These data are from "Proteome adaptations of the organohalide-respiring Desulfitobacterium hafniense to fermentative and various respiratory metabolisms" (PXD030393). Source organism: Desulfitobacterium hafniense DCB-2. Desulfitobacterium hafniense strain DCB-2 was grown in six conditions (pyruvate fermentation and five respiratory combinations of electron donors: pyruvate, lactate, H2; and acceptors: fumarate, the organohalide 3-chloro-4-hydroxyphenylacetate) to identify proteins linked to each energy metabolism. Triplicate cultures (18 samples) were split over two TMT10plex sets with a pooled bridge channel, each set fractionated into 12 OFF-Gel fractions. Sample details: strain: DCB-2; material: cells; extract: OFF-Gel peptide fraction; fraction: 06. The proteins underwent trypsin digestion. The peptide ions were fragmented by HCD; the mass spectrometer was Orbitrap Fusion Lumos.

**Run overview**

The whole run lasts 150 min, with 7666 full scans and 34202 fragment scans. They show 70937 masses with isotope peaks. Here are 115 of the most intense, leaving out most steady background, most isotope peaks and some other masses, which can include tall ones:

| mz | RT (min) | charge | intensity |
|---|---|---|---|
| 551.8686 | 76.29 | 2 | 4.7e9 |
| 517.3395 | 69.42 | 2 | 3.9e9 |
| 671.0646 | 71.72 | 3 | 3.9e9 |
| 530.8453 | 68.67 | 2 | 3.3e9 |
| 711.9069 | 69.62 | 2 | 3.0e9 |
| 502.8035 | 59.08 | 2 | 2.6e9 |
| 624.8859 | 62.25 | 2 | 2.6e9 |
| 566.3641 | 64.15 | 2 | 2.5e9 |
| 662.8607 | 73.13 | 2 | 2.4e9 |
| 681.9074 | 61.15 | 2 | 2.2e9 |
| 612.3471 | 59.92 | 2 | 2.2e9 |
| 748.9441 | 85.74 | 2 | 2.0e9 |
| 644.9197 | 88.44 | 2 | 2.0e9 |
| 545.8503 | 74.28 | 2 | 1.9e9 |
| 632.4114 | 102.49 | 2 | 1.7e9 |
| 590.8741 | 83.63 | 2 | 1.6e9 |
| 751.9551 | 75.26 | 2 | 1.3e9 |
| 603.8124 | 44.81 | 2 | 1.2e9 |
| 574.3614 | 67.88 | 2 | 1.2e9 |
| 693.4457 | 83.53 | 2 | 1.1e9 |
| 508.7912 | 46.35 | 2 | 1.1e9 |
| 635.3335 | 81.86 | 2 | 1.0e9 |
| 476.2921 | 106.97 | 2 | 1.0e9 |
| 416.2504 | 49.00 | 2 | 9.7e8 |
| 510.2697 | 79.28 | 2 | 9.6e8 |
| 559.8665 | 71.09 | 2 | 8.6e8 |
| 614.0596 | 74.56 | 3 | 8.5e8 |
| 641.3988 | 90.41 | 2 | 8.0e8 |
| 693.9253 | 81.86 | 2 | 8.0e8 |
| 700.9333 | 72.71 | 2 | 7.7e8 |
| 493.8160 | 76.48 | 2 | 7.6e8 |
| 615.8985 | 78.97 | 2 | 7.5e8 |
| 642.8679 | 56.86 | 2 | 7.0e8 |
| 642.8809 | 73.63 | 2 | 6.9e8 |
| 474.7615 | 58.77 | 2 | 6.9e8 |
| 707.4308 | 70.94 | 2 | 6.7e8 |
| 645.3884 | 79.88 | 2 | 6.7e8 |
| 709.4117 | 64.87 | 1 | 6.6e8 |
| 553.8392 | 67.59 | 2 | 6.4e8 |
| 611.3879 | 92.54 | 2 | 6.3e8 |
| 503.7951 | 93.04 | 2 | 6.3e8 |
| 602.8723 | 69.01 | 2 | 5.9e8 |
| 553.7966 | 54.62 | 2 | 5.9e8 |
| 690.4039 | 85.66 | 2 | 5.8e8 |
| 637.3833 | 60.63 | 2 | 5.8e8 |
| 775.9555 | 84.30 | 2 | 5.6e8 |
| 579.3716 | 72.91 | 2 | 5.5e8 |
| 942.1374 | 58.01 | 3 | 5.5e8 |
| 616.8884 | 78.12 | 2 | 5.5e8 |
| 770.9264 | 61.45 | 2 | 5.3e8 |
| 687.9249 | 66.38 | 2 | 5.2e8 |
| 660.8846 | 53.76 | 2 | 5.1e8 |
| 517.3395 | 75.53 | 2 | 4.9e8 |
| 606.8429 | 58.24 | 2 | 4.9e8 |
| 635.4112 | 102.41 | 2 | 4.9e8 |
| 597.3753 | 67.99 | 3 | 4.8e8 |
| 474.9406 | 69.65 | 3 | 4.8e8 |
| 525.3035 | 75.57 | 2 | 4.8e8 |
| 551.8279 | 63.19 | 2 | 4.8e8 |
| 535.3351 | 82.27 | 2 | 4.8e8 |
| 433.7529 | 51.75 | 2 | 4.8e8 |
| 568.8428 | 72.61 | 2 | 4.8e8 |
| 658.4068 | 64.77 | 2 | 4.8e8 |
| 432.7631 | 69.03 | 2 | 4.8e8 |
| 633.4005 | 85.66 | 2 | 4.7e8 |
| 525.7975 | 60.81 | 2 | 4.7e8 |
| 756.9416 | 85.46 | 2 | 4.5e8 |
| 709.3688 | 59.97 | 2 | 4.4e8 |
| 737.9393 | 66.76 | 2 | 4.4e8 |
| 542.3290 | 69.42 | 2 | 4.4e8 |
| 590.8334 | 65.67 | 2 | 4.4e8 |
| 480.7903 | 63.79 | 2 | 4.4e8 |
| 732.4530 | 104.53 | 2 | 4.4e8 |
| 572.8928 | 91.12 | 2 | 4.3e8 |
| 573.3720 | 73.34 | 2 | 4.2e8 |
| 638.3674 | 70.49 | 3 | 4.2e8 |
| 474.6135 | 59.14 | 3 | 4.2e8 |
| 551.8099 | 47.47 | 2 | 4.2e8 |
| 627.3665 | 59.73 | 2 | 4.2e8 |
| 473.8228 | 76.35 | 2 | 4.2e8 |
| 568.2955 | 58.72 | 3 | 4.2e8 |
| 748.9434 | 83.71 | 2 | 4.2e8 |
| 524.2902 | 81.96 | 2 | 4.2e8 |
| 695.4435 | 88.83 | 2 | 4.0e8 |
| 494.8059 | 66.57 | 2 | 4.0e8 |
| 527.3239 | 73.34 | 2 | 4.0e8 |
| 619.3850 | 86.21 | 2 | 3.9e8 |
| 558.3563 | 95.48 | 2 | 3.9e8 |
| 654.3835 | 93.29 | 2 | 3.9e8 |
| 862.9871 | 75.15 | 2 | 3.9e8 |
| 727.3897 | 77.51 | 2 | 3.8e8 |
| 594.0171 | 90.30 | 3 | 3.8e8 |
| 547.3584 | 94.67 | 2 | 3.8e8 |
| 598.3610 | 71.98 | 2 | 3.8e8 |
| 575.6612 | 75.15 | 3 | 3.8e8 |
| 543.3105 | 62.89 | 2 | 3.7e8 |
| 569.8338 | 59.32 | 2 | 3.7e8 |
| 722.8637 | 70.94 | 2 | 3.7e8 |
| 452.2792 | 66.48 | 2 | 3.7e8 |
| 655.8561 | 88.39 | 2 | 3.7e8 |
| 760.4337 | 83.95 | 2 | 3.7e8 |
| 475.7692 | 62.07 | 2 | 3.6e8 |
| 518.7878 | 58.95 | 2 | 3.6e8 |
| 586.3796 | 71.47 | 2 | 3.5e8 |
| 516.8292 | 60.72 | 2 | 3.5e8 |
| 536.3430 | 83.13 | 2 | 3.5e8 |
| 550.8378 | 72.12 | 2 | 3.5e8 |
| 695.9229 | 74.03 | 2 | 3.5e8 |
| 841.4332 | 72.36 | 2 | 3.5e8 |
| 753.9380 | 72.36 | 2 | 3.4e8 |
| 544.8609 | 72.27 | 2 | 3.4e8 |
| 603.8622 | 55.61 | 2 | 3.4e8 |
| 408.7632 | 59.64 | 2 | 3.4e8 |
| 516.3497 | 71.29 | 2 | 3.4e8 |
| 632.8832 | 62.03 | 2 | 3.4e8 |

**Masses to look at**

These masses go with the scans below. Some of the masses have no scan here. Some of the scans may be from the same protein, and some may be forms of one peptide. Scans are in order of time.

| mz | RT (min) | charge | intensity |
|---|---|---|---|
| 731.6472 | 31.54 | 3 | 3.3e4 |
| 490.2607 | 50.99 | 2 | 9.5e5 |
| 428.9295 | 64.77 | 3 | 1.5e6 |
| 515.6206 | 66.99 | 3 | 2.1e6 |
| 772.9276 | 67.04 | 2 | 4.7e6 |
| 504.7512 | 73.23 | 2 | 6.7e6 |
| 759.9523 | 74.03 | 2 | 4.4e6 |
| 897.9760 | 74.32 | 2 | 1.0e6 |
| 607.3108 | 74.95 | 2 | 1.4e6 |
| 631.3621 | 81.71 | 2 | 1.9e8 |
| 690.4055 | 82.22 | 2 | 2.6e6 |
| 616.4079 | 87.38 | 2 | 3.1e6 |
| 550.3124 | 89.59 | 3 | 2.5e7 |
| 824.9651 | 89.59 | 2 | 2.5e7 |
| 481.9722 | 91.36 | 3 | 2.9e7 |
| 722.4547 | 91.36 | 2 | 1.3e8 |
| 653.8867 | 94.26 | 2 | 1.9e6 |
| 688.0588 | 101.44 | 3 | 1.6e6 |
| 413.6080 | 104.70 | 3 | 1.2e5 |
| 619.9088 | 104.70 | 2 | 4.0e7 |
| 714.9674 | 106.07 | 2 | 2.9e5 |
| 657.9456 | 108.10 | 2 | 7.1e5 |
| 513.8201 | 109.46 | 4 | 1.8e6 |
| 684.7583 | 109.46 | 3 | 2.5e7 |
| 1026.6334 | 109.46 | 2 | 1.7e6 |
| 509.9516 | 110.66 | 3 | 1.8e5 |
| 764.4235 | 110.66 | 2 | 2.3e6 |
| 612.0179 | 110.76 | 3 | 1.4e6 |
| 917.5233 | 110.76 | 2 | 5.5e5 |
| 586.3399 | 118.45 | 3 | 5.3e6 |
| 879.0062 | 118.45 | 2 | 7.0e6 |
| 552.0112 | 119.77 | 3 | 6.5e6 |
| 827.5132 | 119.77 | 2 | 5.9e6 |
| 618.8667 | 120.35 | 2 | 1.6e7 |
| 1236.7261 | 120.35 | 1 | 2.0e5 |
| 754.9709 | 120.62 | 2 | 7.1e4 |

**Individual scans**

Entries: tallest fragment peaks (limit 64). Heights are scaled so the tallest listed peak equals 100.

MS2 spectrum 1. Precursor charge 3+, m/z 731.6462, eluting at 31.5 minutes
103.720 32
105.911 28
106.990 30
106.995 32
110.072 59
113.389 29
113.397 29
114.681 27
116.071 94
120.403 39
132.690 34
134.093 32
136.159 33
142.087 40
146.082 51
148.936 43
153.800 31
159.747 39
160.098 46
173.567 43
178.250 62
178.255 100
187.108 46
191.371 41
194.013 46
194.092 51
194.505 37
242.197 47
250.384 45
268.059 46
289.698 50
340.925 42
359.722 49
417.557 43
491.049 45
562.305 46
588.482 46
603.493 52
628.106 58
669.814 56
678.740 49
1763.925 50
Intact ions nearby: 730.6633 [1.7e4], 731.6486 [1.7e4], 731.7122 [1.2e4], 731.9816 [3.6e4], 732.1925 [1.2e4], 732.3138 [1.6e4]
Assignments: none
Potential peptides: no peptide assigned

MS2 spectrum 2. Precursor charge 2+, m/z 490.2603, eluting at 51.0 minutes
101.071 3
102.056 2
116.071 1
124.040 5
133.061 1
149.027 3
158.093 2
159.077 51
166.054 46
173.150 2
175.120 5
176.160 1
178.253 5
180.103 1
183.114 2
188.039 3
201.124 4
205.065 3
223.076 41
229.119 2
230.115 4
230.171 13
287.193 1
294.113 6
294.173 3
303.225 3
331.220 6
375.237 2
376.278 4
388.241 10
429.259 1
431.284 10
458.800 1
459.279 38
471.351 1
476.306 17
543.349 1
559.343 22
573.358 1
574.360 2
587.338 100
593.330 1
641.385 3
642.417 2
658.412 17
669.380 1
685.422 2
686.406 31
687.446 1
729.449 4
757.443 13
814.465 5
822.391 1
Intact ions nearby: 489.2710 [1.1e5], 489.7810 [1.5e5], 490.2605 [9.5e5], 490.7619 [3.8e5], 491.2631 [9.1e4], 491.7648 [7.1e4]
Assignments:
166.054: y1
223.076: y2
294.113: y3
331.220: b1
388.241: b2
459.279: b3
587.338: b4
686.406: b5
757.443: b6
814.465: b7
102.056: y1-CH4SO
159.077: y2-CH4SO
205.065: y2-H2O
230.115: y3-CH4SO
669.380: b5-NH3
303.225: a1
431.284: a3
559.343: a4
658.412: a5
729.449: a6
101.071: immonium Q
230.171: tag ion
Potential peptides:
* (tmt)-TGAQVAGM(ox) 99%
From: Adenine phosphoribosyltransferase (apt, B8FQU0)

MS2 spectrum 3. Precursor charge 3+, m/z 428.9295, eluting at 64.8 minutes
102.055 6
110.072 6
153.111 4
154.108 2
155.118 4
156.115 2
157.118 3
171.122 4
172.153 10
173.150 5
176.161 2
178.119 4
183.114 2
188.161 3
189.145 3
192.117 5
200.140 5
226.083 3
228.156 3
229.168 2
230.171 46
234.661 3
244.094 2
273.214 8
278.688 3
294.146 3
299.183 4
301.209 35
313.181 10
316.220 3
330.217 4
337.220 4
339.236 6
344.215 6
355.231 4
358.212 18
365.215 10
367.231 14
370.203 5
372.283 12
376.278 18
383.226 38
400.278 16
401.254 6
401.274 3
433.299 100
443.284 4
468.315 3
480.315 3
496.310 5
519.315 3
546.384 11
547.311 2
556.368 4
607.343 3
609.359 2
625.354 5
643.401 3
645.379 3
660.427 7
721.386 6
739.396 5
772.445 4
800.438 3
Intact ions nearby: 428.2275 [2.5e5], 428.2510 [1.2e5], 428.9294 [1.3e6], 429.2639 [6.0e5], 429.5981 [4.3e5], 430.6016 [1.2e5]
Assignments:
376.278: y1
433.299: y2
546.384: y3
660.427: y4
383.226: b1
192.117: b1²⁺
496.310: b2
625.354: b3
313.181: b3²⁺
739.396: b4
370.203: b4²⁺
643.401: y4-NH3
772.445: y5-NH3
607.343: b3-H2O
721.386: b4-H2O
355.231: a1
468.315: a2
226.083: int EN-H2O
244.094: int EN
102.055: immonium E
110.072: immonium H
230.171: tag ion
Potential peptides:
* (tmt)-H(ox)IENIGK(tmt) 90%
From: Formate--tetrahydrofolate ligase 1 (fhs1, Q251P8)

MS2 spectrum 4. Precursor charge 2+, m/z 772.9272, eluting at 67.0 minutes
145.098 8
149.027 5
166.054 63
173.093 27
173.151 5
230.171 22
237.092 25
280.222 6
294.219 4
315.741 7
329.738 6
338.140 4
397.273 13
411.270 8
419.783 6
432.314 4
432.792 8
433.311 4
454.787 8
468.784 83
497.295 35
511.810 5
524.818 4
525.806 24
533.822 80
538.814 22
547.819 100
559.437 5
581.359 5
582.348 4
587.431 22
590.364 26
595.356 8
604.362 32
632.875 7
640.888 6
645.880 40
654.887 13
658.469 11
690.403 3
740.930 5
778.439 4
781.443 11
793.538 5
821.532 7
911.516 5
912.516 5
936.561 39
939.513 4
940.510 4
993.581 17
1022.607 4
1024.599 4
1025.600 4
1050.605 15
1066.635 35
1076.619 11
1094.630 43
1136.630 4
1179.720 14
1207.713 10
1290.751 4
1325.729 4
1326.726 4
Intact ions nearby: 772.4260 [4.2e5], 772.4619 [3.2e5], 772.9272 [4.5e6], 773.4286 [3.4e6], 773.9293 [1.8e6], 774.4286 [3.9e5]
Assignments:
166.054: y1
237.092: y2
338.140: y3
587.431: b1
658.469: b2
821.532: b3
936.561: b4
993.581: b5
497.295: b5²⁺
1094.630: b6
547.819: b6²⁺
1207.713: b7
604.362: b7²⁺
654.887: b8²⁺
690.403: b9²⁺
173.093: y2-CH4SO
1076.619: b6-H2O
538.814: b6-H2O²⁺
595.356: b7-H2O²⁺
1290.751: b8-H2O
645.880: b8-H2O²⁺
559.437: a1
793.538: a3
1066.635: a6
1179.720: a7
740.930: precursor-CH4SO²⁺
230.171: tag ion
Potential peptides:
* (tmt)-K(tmt)AYDGTITAM(ox) 99%
From: CO-methylating acetyl-CoA synthase (Dhaf_2797, B8FXA2)

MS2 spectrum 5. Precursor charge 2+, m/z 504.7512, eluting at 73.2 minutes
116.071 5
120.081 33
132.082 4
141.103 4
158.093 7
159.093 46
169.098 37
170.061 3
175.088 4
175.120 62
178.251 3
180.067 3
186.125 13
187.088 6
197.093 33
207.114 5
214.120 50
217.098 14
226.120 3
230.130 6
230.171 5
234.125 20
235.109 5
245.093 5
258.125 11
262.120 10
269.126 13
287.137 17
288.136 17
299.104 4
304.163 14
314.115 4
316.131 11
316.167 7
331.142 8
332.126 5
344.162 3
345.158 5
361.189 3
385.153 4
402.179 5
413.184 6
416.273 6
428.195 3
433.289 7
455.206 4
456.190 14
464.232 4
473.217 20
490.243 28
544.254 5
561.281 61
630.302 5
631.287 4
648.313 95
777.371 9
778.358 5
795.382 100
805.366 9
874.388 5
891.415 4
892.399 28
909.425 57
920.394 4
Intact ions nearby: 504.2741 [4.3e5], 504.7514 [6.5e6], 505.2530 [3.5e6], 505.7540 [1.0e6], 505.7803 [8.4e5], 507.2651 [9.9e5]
Assignments:
175.120: y1
304.163: y2
490.243: y3
561.281: y4
648.313: y5
795.382: y6
909.425: y7
214.120: b2
361.189: b3
158.093: y1-NH3
287.137: y2-NH3
473.217: y3-NH3
544.254: y4-NH3
630.302: y5-H2O
631.287: y5-NH3
777.371: y6-H2O
778.358: y6-NH3
891.415: y7-H2O
892.399: y7-NH3
197.093: b2-NH3
344.162: b3-NH3
186.125: a2
207.114: int FS-CO
217.098: int FS-H2O
230.130: int AW-CO
234.125: int NF-CO
235.109: int FS
258.125: int AW
262.120: int NF
288.136: int WE-CO
316.131: int WE
345.158: int SAW
120.081: immonium F
159.093: immonium W
Potential peptides:
* VNFSAWER 99%
From: Formate--tetrahydrofolate ligase 1 (fhs1, Q251P8)

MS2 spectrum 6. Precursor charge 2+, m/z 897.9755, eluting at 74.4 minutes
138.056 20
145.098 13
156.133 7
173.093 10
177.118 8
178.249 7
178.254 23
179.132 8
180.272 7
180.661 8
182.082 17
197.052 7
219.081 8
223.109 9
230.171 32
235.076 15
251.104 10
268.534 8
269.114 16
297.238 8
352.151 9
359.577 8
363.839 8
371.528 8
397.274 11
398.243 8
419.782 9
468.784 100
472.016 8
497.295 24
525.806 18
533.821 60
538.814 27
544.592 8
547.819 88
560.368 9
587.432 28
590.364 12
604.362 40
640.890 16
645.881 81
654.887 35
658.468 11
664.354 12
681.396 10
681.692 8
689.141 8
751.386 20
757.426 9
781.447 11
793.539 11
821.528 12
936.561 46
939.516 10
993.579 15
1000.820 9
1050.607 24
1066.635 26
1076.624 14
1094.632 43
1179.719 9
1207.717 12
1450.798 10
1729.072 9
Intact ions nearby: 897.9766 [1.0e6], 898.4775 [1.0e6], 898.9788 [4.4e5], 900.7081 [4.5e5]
Compared with scan 4, the neutral mass is about 250.10 Da heavier. The peaks in common include scan 4's b3, b4, b5, b6, b6²⁺, b7, b7²⁺ and b8²⁺.
Assignments:
182.082: y1
269.114: y2
587.432: b1
658.468: b2
821.528: b3
936.561: b4
993.579: b5
1094.632: b6
547.819: b6²⁺
1207.717: b7
604.362: b7²⁺
654.887: b8²⁺
251.104: y2-H2O
352.151: y3-CH4SO
1076.624: b6-H2O
538.814: b6-H2O²⁺
645.881: b8-H2O²⁺
681.396: b9-H2O²⁺
793.539: a3
1066.635: a6
1179.719: a7
145.098: int TA-CO
173.093: int TA
219.081: int AM(ox)
235.076: int M(ox)S
230.171: tag ion
Potential peptides:
* (tmt)-K(tmt)AYDGTITAM(ox)SY 99%
From: CO-methylating acetyl-CoA synthase (Dhaf_2797, B8FXA2)

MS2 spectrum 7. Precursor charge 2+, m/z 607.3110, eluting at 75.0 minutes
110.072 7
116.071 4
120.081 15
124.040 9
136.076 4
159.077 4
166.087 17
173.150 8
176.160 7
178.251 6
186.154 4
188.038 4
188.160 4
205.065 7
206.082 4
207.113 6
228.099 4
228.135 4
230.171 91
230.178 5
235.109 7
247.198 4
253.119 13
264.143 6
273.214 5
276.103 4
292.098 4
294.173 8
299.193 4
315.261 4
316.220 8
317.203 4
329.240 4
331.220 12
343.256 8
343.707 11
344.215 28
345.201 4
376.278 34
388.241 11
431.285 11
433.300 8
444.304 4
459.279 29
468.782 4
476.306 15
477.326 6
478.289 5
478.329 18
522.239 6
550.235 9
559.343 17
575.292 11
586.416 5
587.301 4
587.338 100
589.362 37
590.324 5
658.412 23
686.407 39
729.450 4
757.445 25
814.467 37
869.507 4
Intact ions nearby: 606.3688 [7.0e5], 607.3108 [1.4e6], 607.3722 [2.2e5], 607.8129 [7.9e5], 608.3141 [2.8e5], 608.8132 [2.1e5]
Compared with scan 2, this peptide measures about 234.10 Da heavier. The peaks in common include that scan's b1, b2, b3, b4, b5, b6 and b7.
Assignments:
166.087: y1
253.119: y2
331.220: b1
388.241: b2
459.279: b3
587.338: b4
686.407: b5
757.445: b6
814.467: b7
235.109: y2-H2O
431.285: a3
559.343: a4
658.412: a5
729.450: a6
228.135: int VAG
276.103: int AGM(ox)
292.098: int GM(ox)S
120.081: immonium F
230.171: tag ion
Potential peptides:
* (tmt)-TGAQVAGM(ox)SF 99%
From: Adenine phosphoribosyltransferase (apt, B8FQU0)

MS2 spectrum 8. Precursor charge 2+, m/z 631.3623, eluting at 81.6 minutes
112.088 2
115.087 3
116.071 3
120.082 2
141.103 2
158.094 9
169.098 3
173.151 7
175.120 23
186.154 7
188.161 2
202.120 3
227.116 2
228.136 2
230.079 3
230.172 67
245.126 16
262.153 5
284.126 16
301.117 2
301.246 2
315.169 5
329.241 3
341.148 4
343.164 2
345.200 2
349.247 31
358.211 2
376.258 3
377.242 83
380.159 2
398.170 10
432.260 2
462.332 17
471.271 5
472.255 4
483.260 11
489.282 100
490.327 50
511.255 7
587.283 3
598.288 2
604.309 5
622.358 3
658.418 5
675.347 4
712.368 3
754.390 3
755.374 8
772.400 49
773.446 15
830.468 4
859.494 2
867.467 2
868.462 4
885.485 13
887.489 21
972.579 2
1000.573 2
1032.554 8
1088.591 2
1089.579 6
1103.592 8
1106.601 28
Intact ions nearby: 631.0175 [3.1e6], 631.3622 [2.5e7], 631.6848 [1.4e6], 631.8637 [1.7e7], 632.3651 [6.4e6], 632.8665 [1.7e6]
Assignments:
175.120: y1
262.153: y2
432.260: y4
489.282: y5
604.309: y6
675.347: y7
772.400: y8
885.485: y9
377.242: b1
490.327: b2
658.418: b4
773.446: b5
830.468: b6
887.489: b7
1000.573: b8
158.094: y1-NH3
245.126: y2-NH3
358.211: y3-NH3
471.271: y5-H2O
472.255: y5-NH3
587.283: y6-NH3
754.390: y8-H2O
755.374: y8-NH3
867.467: y9-H2O
868.462: y9-NH3
349.247: a1
462.332: a2
859.494: a7
972.579: a8
622.358: precursor-H2O²⁺
141.103: int PA-CO
169.098: int PA
228.136: int GGI
230.079: int DGG
284.126: int PAD
301.117: int ADGG
315.169: int GGIS
341.148: int PADG
343.164: int DGGI
398.170: int PADGG
511.255: int PADGGI
112.088: immonium R-NH3
120.082: immonium F
230.172: tag ion
Potential peptides:
* (tmt)-FIPADGGISR 99%
From: CO-methylating acetyl-CoA synthase (Dhaf_2797, B8FXA2)

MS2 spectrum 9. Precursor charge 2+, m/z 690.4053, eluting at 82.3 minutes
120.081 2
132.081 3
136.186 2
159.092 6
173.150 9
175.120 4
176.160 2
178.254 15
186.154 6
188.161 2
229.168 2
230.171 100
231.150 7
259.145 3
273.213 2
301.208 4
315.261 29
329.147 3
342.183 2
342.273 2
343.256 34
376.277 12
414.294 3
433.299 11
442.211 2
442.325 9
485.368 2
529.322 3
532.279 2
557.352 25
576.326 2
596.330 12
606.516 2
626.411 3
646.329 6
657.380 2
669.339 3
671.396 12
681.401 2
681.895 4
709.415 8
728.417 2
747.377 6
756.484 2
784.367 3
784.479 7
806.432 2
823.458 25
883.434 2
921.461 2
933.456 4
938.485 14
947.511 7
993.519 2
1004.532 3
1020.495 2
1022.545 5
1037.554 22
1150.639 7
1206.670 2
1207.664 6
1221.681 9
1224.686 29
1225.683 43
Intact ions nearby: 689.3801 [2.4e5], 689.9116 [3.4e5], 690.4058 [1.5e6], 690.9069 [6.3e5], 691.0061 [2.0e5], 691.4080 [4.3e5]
Assignments:
376.277: y1
433.299: y2
596.330: y3
709.415: y4
823.458: y5
938.485: y6
1037.554: y7
343.256: b1
442.325: b2
557.352: b3
671.396: b4
784.479: b5
947.511: b6
1004.532: b7
806.432: y5-NH3
921.461: y6-NH3
315.261: a1
756.484: a5
681.401: precursor-H2O²⁺
681.895: precursor-NH3²⁺
329.147: int VDN
230.171: tag ion
Potential peptides:
* (tmt)-IVDNLM(diox)GK(tmt) 90%
From: CO-methylating acetyl-CoA synthase (Dhaf_2797, B8FXA2)

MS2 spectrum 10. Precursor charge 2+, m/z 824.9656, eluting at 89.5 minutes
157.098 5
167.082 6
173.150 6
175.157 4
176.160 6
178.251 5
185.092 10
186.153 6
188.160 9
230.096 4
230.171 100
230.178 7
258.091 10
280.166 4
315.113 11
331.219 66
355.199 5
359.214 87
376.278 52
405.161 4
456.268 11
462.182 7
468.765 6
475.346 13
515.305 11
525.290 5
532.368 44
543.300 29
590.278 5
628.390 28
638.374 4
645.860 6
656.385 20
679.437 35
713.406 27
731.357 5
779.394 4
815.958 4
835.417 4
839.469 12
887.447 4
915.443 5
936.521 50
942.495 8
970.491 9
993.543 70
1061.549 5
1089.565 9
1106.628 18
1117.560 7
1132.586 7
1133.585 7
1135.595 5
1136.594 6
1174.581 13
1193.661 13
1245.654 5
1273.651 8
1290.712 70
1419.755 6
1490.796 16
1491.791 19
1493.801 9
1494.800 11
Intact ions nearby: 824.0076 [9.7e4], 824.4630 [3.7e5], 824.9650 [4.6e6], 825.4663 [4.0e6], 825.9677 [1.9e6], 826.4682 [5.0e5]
Assignments:
376.278: y1
475.346: y2
532.368: y3
679.437: y4
839.469: y5
936.521: y6
468.765: y6²⁺
993.543: y7
1106.628: y8
1193.661: y9
1290.712: y10
645.860: y10²⁺
359.214: b1
456.268: b2
543.300: b3
656.385: b4
713.406: b5
970.491: b7
1117.560: b8
1174.581: b9
1273.651: b10
525.290: b3-H2O
638.374: b4-H2O
331.219: a1
515.305: a3
628.390: a4
942.495: a7
1089.565: a8
1245.654: a10
815.958: precursor-H2O²⁺
157.098: int GV
167.082: int PS-H2O
185.092: int PS
230.096: int PC(cam)-CO
258.091: int PC(cam)
315.113: int GPC(cam)
355.199: int PSLG
405.161: int PC(cam)F
462.182: int GPC(cam)F
230.171: tag ion
Potential peptides:
* (tmt)-EPSLGPC(cam)FGVK(tmt) 99%
From: Formate--tetrahydrofolate ligase 1 (fhs1, Q251P8)

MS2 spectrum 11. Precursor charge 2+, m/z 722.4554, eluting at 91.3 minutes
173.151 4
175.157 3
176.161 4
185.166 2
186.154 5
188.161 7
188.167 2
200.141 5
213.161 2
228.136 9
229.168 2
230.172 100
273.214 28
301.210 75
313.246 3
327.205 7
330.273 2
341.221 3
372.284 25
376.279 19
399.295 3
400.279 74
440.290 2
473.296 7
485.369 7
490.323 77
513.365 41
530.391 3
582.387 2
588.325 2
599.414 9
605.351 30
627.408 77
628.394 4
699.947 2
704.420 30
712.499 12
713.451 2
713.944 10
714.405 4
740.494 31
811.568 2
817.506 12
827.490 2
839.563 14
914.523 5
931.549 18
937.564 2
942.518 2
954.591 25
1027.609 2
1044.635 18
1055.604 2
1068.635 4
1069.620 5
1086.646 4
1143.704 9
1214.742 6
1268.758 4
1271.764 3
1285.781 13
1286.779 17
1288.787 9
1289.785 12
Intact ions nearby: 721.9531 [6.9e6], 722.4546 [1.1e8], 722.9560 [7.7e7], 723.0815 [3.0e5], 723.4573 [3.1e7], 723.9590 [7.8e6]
Assignments:
376.279: y1
490.323: y2
605.351: y3
704.420: y4
817.506: y5
931.549: y6
1044.635: y7
1143.704: y8
301.210: b1
400.279: b2
513.365: b3
627.408: b4
740.494: b5
839.563: b6
954.591: b7
1068.635: b8
473.296: y2-NH3
588.325: y3-NH3
914.523: y6-NH3
1027.609: y7-NH3
937.564: b7-NH3
273.214: a1
372.284: a2
485.369: a3
599.414: a4
712.499: a5
811.568: a6
713.451: precursor-H2O²⁺
713.944: precursor-NH3²⁺
185.166: int VL-CO
200.141: int LN-CO
213.161: int VL
228.136: int LN
327.205: int VLN
341.221: int LNI
440.290: int VLNI
230.172: tag ion
Potential peptides:
* (tmt)-AVLNIVDNK(tmt) 99%
From: Formate--tetrahydrofolate ligase 1 (fhs1, Q251P8)

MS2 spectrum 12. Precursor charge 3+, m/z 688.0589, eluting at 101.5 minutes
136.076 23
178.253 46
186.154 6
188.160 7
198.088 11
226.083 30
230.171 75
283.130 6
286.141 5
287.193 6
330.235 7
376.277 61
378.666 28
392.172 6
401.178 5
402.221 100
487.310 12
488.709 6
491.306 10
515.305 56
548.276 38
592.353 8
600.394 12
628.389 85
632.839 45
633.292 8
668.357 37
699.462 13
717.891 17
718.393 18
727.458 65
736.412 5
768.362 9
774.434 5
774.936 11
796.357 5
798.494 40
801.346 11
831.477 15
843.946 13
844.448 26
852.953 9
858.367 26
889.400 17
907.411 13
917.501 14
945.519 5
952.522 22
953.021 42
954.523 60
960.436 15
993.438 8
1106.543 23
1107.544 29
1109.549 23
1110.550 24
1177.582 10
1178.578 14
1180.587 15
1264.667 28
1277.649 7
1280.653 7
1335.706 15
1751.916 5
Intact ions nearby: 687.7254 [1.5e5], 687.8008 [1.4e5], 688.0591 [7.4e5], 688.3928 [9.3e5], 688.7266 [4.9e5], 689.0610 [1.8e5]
Assignments:
376.277: y1
1264.667: y9
632.839: y9²⁺
1335.706: y10
668.357: y10²⁺
717.891: y11²⁺
287.193: b1
628.389: b4
727.458: b5
798.494: b6
600.394: a4
699.462: a5
230.171: tag ion
718.393: y11²⁺ 13C
Potential peptides:
* (tmt)-GEIVVAMIDEEATVK(tmt) 35%
From: LexA repressor (lexA, B8FWD3), if the peptide is right

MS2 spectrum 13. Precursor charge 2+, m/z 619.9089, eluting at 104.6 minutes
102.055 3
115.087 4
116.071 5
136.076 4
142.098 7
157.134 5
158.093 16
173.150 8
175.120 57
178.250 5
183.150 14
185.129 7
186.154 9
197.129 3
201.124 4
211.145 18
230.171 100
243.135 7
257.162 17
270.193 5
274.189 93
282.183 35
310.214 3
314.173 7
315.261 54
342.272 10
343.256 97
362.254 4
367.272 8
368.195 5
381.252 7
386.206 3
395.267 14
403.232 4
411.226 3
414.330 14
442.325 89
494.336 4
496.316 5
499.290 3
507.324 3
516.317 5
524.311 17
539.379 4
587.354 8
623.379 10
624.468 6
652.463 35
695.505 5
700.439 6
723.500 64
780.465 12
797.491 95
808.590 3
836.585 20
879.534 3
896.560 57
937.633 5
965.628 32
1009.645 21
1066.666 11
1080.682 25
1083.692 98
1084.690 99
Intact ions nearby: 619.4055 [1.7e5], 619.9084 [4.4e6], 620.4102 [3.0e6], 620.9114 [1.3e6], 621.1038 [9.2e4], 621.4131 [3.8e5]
Assignments:
175.120: y1
274.189: y2
403.232: y3
516.317: y4
587.354: y5
700.439: y6
797.491: y7
896.560: y8
343.256: b1
442.325: b2
539.379: b3
652.463: b4
723.500: b5
836.585: b6
965.628: b7
158.093: y1-NH3
257.162: y2-NH3
386.206: y3-NH3
499.290: y4-NH3
780.465: y7-NH3
879.534: y8-NH3
315.261: a1
414.330: a2
624.468: a4
695.505: a5
808.590: a6
937.633: a7
157.134: int LA-CO
183.150: int PL-CO
185.129: int LA
197.129: int VP
211.145: int PL
243.135: int LE
282.183: int PLA
310.214: int VPL
314.173: int ALE
381.252: int VPLA
395.267: int PLAL
524.311: int PLALE
623.379: int PLALEV
102.055: immonium E
230.171: tag ion
Potential peptides:
* (tmt)-IVPLALEVR 99%
From: CO-methylating acetyl-CoA synthase (Dhaf_2797, B8FXA2)

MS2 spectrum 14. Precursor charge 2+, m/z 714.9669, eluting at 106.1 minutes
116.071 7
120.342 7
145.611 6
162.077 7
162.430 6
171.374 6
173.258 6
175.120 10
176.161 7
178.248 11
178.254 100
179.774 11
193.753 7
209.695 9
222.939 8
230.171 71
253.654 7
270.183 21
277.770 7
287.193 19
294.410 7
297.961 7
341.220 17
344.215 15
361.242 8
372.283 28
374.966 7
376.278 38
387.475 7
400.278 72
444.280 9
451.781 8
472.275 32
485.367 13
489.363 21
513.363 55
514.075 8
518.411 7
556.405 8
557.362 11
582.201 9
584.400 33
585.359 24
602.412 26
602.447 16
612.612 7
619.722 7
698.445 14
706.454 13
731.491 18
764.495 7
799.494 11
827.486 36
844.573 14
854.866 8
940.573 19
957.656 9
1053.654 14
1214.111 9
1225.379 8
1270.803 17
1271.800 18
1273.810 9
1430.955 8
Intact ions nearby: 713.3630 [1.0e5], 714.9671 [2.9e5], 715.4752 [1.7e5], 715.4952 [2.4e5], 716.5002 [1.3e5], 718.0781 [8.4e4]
Assignments:
376.278: y1
489.363: y2
602.447: y3
731.491: y4
844.573: y5
957.656: y6
344.215: b1
472.275: b2
585.359: b3
698.445: b4
827.486: b5
940.573: b6
1053.654: b7
444.280: a2
557.362: a3
799.494: a5
706.454: precursor-NH3²⁺
230.171: tag ion
Potential peptides:
* (tmt)-NQLLEILK(tmt) 99%
From: Thioredoxin domain protein (Dhaf_1217, B8G159)

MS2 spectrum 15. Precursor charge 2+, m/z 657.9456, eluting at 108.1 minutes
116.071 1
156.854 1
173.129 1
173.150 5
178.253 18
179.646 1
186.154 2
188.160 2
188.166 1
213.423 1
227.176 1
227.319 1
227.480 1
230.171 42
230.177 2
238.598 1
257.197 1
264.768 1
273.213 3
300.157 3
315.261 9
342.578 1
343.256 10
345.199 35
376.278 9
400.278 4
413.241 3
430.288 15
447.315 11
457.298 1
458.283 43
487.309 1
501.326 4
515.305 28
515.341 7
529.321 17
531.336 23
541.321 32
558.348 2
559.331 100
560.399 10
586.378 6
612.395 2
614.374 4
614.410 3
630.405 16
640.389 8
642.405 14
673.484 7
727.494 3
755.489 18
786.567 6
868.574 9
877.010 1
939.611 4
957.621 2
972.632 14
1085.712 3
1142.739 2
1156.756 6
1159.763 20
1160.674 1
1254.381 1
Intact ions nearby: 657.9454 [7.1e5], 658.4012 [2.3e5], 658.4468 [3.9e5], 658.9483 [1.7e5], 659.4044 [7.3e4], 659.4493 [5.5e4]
Assignments:
376.278: y1
447.315: y2
560.399: y3
673.484: y4
786.567: y5
972.632: y7
343.256: b1
400.278: b2
529.321: b3
642.405: b4
755.489: b5
868.574: b6
939.611: b7
430.288: y2-NH3
315.261: a1
501.326: a3
614.410: a4
727.494: a5
300.157: int GEL
413.241: int GELL
230.171: tag ion
Potential peptides:
* (tmt)-IGELLLAK(tmt) 99%
From: CO-methylating acetyl-CoA synthase (Dhaf_2797, B8FXA2)

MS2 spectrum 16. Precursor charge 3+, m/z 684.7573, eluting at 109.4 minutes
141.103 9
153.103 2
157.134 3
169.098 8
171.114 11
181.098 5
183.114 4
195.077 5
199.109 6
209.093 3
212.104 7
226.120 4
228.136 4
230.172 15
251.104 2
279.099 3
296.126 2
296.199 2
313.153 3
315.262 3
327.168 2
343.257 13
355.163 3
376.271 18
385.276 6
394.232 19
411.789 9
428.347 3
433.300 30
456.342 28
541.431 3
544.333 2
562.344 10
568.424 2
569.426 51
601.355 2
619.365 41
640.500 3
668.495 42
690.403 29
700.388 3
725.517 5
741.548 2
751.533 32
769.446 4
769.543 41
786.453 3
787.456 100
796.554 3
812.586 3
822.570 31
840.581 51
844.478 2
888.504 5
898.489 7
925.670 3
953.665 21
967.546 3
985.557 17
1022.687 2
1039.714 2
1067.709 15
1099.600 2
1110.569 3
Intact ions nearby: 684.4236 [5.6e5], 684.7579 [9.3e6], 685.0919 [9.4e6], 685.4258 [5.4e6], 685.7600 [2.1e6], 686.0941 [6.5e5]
Assignments:
433.300: y2
562.344: y3
619.365: y4
690.403: y5
787.456: y6
394.232: y6²⁺
888.504: y7
985.557: y8
1099.600: y9
343.257: b1
456.342: b2
569.426: b3
668.495: b4
769.543: b5
840.581: b6
953.665: b7
1067.709: b8
544.333: y3-H2O
601.355: y4-H2O
769.446: y6-H2O
967.546: y8-H2O
751.533: b5-H2O
822.570: b6-H2O
315.262: a1
428.347: a2
541.431: a3
640.500: a4
741.548: a5
812.586: a6
925.670: a7
1039.714: a8
141.103: int PA-CO
169.098: int PA
171.114: int PT-CO
181.098: int PT-H2O
199.109: int PT
212.104: int NP
226.120: int PAG
228.136: int IN
313.153: int NPT
327.168: int TPAG
355.163: int PAGE
230.172: tag ion
Potential peptides:
* (tmt)-LILVTAINPTPAGEGK(tmt) 99%
From: Formate--tetrahydrofolate ligase 1 (fhs1, Q251P8) (or a close relative)

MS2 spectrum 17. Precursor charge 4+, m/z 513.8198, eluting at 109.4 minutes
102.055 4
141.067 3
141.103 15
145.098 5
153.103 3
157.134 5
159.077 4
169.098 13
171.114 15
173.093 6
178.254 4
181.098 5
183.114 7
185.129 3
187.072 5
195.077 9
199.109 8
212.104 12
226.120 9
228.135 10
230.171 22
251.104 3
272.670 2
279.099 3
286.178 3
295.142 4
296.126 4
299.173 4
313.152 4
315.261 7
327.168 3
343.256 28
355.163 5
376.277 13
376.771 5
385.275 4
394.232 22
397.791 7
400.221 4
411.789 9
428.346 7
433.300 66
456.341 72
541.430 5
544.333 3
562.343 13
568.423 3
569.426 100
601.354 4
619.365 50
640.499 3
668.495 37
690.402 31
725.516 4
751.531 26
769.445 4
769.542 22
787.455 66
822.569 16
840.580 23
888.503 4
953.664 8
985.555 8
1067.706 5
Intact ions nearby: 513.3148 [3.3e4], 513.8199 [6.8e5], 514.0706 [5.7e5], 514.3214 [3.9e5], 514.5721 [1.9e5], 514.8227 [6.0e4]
Same neutral mass as scan 16, at another charge and at about the same time. The peaks in common include scan 16's y2, y3, y4, y5, y6, y6²⁺, y7 and y8.
Assignments:
376.277: y1
433.300: y2
562.343: y3
619.365: y4
690.402: y5
787.455: y6
394.232: y6²⁺
888.503: y7
985.555: y8
343.256: b1
456.341: b2
569.426: b3
668.495: b4
769.542: b5
840.580: b6
953.664: b7
1067.706: b8
544.333: y3-H2O
272.670: y3-H2O²⁺
601.354: y4-H2O
769.445: y6-H2O
751.531: b5-H2O
822.569: b6-H2O
315.261: a1
428.346: a2
541.430: a3
640.499: a4
141.103: int PA-CO
145.098: int TA-CO
157.134: int AI-CO
159.077: int GE-CO
169.098: int PA
171.114: int PT-CO
173.093: int TA
181.098: int PT-H2O
185.129: int AI
187.072: int GE
199.109: int PT
212.104: int NP
226.120: int PAG
228.135: int IN
286.178: int TAI
295.142: int NPT-H2O
299.173: int AIN
313.152: int NPT
327.168: int TPAG
355.163: int PAGE
400.221: int TAIN
102.055: immonium E
230.171: tag ion
Potential peptides:
* (tmt)-LILVTAINPTPAGEGK(tmt) 99%
From: Formate--tetrahydrofolate ligase 1 (fhs1, Q251P8) (or a close relative)

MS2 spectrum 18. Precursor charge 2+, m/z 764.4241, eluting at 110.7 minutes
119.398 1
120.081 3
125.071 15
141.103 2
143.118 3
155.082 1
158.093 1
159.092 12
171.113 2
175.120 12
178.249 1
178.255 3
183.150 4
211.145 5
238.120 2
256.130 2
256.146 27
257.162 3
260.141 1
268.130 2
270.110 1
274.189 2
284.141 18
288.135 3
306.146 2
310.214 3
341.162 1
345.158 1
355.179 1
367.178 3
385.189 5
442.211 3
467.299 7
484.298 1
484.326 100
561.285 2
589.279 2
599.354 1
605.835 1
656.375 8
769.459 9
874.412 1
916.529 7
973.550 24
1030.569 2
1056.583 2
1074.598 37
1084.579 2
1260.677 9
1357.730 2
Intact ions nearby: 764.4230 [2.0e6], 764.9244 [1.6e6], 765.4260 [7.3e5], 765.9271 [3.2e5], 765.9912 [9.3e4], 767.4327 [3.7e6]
Assignments:
175.120: y1
274.189: y2
484.326: y4
599.354: y5
656.375: y6
769.459: y7
916.529: y8
973.550: y9
1074.598: y10
1260.677: y11
1357.730: y12
171.113: b2
158.093: y1-NH3
257.162: y2-NH3
467.299: y4-NH3
1056.583: y10-H2O
143.118: a2
183.150: int PI-CO
211.145: int PI
256.146: int PW-CO
260.141: int WT-CO
270.110: int GDP
284.141: int PW
288.135: int WT
306.146: int TGF
310.214: int PIV
345.158: int WTG
355.179: int APW
367.178: int PWT-H2O
385.189: int PWT
442.211: int PWTG
589.279: int PWTGF
120.081: immonium F
159.092: immonium W
Potential peptides:
* VAPWTGFLGDPIVR 99%
From: CO-methylating acetyl-CoA synthase (Dhaf_2797, B8FXA2)

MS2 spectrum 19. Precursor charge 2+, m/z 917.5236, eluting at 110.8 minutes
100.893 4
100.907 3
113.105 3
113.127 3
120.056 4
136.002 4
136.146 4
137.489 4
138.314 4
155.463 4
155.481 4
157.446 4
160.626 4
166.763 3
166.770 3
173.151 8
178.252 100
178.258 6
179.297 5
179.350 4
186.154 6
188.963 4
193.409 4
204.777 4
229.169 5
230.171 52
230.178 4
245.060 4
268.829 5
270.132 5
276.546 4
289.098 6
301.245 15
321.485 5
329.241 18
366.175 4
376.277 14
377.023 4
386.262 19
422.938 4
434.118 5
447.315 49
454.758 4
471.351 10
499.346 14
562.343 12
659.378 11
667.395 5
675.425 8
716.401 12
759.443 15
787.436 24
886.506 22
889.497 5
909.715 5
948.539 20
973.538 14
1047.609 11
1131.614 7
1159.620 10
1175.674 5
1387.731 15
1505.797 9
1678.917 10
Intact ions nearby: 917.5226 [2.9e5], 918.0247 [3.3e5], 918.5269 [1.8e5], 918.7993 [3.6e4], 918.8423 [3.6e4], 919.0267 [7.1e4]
Assignments:
376.277: y1
447.315: y2
562.343: y3
675.425: y4
948.539: y6
1047.609: y7
1175.674: y9
1505.797: y12
329.241: b1
386.262: b2
499.346: b3
659.378: b4
716.401: b5
787.436: b6
886.506: b7
973.538: b8
1159.620: b9
1387.731: b11
301.245: a1
471.351: a3
759.443: a6
289.098: int C(cam)GA
230.171: tag ion
Potential peptides:
* (tmt)-VGLC(cam)GAVSWLDAK(tmt) 99%
From: CO-methylating acetyl-CoA synthase (Dhaf_2797, B8FXA2)

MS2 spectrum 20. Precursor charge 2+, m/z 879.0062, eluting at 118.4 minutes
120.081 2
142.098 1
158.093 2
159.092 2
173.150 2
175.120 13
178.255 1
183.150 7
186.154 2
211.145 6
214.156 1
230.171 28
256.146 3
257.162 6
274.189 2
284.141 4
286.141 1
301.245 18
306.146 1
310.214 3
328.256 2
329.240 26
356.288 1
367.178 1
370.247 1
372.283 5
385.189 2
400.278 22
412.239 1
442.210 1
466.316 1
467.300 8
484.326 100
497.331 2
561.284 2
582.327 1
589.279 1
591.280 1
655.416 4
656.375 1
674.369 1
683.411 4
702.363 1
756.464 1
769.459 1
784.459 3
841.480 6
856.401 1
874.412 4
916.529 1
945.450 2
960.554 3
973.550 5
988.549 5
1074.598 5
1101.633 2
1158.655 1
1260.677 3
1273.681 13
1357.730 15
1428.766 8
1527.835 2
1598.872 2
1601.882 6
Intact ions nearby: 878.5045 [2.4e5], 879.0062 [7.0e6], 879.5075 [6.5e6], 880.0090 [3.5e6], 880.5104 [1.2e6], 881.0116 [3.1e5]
Relative to scan 18, the neutral mass is about 229.16 Da heavier. Recurring here: that scan's y4, y6, y7, y8, y9, y10, y11 and y12. Moved by the same mass: that scan's b2 to 400.278.
Assignments:
175.120: y1
274.189: y2
484.326: y4
656.375: y6
769.459: y7
916.529: y8
973.550: y9
1074.598: y10
1260.677: y11
1357.730: y12
1428.766: y13
329.240: b1
400.278: b2
497.331: b3
683.411: b4
784.459: b5
841.480: b6
988.549: b7
1101.633: b8
1158.655: b9
1273.681: b10
158.093: y1-NH3
257.162: y2-NH3
370.247: y3-NH3
466.316: y4-H2O
467.300: y4-NH3
582.327: y5-NH3
301.245: a1
372.283: a2
655.416: a4
756.464: a5
960.554: a7
183.150: int PI-CO
211.145: int PI
256.146: int PW-CO
284.141: int PW
286.141: int LGD
306.146: int TGF
310.214: int PIV
367.178: int PWT-H2O
385.189: int PWT
442.210: int PWTG
589.279: int PWTGF
702.363: int PWTGFL
120.081: immonium F
159.092: immonium W
230.171: tag ion
Potential peptides:
* (tmt)-VAPWTGFLGDPIVR 99%
From: CO-methylating acetyl-CoA synthase (Dhaf_2797, B8FXA2)

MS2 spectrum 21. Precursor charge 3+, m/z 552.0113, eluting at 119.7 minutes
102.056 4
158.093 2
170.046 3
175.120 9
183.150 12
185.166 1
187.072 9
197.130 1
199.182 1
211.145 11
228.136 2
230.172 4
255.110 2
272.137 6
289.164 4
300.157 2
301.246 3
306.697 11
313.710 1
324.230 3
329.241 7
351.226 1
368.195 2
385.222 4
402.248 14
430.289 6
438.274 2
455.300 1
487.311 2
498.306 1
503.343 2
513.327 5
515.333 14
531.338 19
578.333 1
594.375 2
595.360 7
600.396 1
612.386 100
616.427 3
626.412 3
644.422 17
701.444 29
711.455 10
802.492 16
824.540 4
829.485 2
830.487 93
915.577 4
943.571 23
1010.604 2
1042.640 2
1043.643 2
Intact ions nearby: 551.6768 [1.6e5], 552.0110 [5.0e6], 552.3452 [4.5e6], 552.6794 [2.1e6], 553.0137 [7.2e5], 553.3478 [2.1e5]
Assignments:
175.120: y1
289.164: y2
402.248: y3
515.333: y4
612.386: y5
306.697: y5²⁺
711.455: y6
824.540: y7
1010.604: y9
329.241: b1
430.289: b2
531.338: b3
644.422: b4
701.444: b5
830.487: b6
943.571: b7
1042.640: b8
158.093: y1-NH3
272.137: y2-NH3
385.222: y3-NH3
498.306: y4-NH3
595.360: y5-NH3
513.327: b3-H2O
626.412: b4-H2O
301.246: a1
503.343: a3
616.427: a4
802.492: a6
915.577: a7
183.150: int PL-CO
187.072: int GE
197.130: int VP
211.145: int PL
228.136: int LN
300.157: int LGE
324.230: int PLL
438.274: int PLLN
102.056: immonium E
230.172: tag ion
1043.643: b8 13C
Potential peptides:
* (tmt)-VTTLGELVPLLNR 99%
From: CO-methylating acetyl-CoA synthase (Dhaf_2797, B8FXA2)

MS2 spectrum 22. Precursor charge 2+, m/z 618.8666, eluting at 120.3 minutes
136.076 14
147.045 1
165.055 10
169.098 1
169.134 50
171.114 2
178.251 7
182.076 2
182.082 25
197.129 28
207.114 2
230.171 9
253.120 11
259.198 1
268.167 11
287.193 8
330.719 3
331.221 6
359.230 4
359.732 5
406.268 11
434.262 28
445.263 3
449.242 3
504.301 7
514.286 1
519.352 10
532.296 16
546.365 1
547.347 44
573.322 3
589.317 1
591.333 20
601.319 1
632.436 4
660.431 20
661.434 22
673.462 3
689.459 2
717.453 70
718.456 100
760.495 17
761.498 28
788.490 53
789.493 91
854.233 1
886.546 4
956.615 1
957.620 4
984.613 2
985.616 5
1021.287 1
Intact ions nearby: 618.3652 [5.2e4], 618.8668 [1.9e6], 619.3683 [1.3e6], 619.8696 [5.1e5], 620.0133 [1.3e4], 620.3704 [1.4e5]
Assignments:
182.082: y1
253.120: y2
449.242: y4
287.193: b1
434.262: b2
547.347: b3
660.431: b4
717.453: b5
788.490: b6
984.613: b8
259.198: a1
406.268: a2
519.352: a3
632.436: a4
689.459: a5
760.495: a6
956.615: a8
268.167: int APV
136.076: immonium Y
230.171: tag ion
Potential peptides:
* (tmt)-GFLLGAPVAY 99%
From: Adenine phosphoribosyltransferase (apt, B8FQU0)

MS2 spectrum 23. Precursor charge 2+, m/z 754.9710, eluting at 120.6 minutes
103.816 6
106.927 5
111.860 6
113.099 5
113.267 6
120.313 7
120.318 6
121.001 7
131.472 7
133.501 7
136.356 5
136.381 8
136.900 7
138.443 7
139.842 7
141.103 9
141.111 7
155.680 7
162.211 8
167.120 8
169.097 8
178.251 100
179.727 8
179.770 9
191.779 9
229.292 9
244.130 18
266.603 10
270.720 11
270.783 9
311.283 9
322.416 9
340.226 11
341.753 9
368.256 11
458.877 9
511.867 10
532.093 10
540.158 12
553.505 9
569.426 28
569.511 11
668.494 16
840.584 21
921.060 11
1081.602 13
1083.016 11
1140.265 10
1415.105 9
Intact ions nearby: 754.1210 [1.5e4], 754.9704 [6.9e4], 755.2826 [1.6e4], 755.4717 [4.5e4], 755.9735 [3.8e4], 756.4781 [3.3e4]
Assignments:
244.130: y3
569.426: b3
668.494: b4
840.584: b6
Potential peptides:
* (tmt)-LILVTAINPTPAG 50%
From: Formate--tetrahydrofolate ligase 1 (fhs1, Q251P8) (or a close relative), if the peptide is right

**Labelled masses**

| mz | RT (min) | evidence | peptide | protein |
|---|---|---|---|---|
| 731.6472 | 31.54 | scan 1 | unassigned | - |
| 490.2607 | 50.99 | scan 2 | (tmt)-TGAQVAGM(ox) | apt |
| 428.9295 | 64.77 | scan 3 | (tmt)-H(ox)IENIGK(tmt) | fhs1 |
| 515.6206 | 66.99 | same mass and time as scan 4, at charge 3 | (tmt)-K(tmt)AYDGTITAM(ox) | CO-methylating acetyl-CoA synthase (B8FXA2) |
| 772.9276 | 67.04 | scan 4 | (tmt)-K(tmt)AYDGTITAM(ox) | CO-methylating acetyl-CoA synthase (B8FXA2) |
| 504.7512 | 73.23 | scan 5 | VNFSAWER | fhs1 |
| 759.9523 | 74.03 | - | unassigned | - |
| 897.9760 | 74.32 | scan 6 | (tmt)-K(tmt)AYDGTITAM(ox)SY | CO-methylating acetyl-CoA synthase (B8FXA2) |
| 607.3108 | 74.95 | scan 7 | (tmt)-TGAQVAGM(ox)SF | apt |
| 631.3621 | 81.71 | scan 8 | (tmt)-FIPADGGISR | CO-methylating acetyl-CoA synthase (B8FXA2) |
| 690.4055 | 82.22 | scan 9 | (tmt)-IVDNLM(diox)GK(tmt) | CO-methylating acetyl-CoA synthase (B8FXA2) |
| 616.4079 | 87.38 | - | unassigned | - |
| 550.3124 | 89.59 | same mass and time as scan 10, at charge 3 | (tmt)-EPSLGPC(cam)FGVK(tmt) | fhs1 |
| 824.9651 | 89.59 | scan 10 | (tmt)-EPSLGPC(cam)FGVK(tmt) | fhs1 |
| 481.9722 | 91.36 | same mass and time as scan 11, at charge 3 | (tmt)-AVLNIVDNK(tmt) | fhs1 |
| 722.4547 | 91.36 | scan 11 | (tmt)-AVLNIVDNK(tmt) | fhs1 |
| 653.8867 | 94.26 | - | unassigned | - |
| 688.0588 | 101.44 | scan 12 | (tmt)-GEIVVAMIDEEATVK(tmt) (only a guess) | lexA, if the peptide is right |
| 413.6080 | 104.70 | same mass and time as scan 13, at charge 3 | (tmt)-IVPLALEVR | CO-methylating acetyl-CoA synthase (B8FXA2) |
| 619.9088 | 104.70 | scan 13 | (tmt)-IVPLALEVR | CO-methylating acetyl-CoA synthase (B8FXA2) |
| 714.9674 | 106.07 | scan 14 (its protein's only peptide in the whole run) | (tmt)-NQLLEILK(tmt) | Thioredoxin domain protein (B8G159) (rests on one peptide) |
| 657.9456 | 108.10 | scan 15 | (tmt)-IGELLLAK(tmt) | CO-methylating acetyl-CoA synthase (B8FXA2) |
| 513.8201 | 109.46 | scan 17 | (tmt)-LILVTAINPTPAGEGK(tmt) | fhs1 (or a close relative) |
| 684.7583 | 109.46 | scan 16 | (tmt)-LILVTAINPTPAGEGK(tmt) | fhs1 (or a close relative) |
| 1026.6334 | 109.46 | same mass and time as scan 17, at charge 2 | (tmt)-LILVTAINPTPAGEGK(tmt) | fhs1 (or a close relative) |
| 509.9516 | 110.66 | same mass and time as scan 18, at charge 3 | VAPWTGFLGDPIVR | CO-methylating acetyl-CoA synthase (B8FXA2) |
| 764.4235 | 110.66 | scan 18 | VAPWTGFLGDPIVR | CO-methylating acetyl-CoA synthase (B8FXA2) |
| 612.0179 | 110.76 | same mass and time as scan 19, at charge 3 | (tmt)-VGLC(cam)GAVSWLDAK(tmt) | CO-methylating acetyl-CoA synthase (B8FXA2) |
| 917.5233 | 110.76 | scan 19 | (tmt)-VGLC(cam)GAVSWLDAK(tmt) | CO-methylating acetyl-CoA synthase (B8FXA2) |
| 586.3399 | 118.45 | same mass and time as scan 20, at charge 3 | (tmt)-VAPWTGFLGDPIVR | CO-methylating acetyl-CoA synthase (B8FXA2) |
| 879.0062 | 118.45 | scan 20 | (tmt)-VAPWTGFLGDPIVR | CO-methylating acetyl-CoA synthase (B8FXA2) |
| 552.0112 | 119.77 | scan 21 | (tmt)-VTTLGELVPLLNR | CO-methylating acetyl-CoA synthase (B8FXA2) |
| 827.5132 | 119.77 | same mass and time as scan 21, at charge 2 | (tmt)-VTTLGELVPLLNR | CO-methylating acetyl-CoA synthase (B8FXA2) |
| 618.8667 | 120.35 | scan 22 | (tmt)-GFLLGAPVAY | apt |
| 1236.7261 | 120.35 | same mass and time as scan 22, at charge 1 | (tmt)-GFLLGAPVAY | apt |
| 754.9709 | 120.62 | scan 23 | (tmt)-LILVTAINPTPAG (only a guess) | fhs1 (or a close relative), if the peptide is right |

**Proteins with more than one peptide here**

- Scans 2, 7 and 22: 3 peptides of Adenine phosphoribosyltransferase (apt, B8FQU0). These scans cover residues 59-68 and 137-146 of its 170 residues.
- Scans 3, 5, 10, 11, 16 and 17: 5 peptides of Formate--tetrahydrofolate ligase 1 (fhs1, Q251P8). These scans cover residues 40-47, 56-71, 95-105, 363-369 and 422-430 of its 556 residues. 1 of the peptides could also come from a close relative. Scan 23 may belong here too.
- Scans 4, 6, 8, 9, 13, 15, 18, 19, 20 and 21: 9 peptides of CO-methylating acetyl-CoA synthase (Dhaf_2797, B8FXA2). These scans cover residues 24-35, 73-85, 126-139, 169-176, 298-306, 441-448, 522-534 and 654-663 of its 726 residues.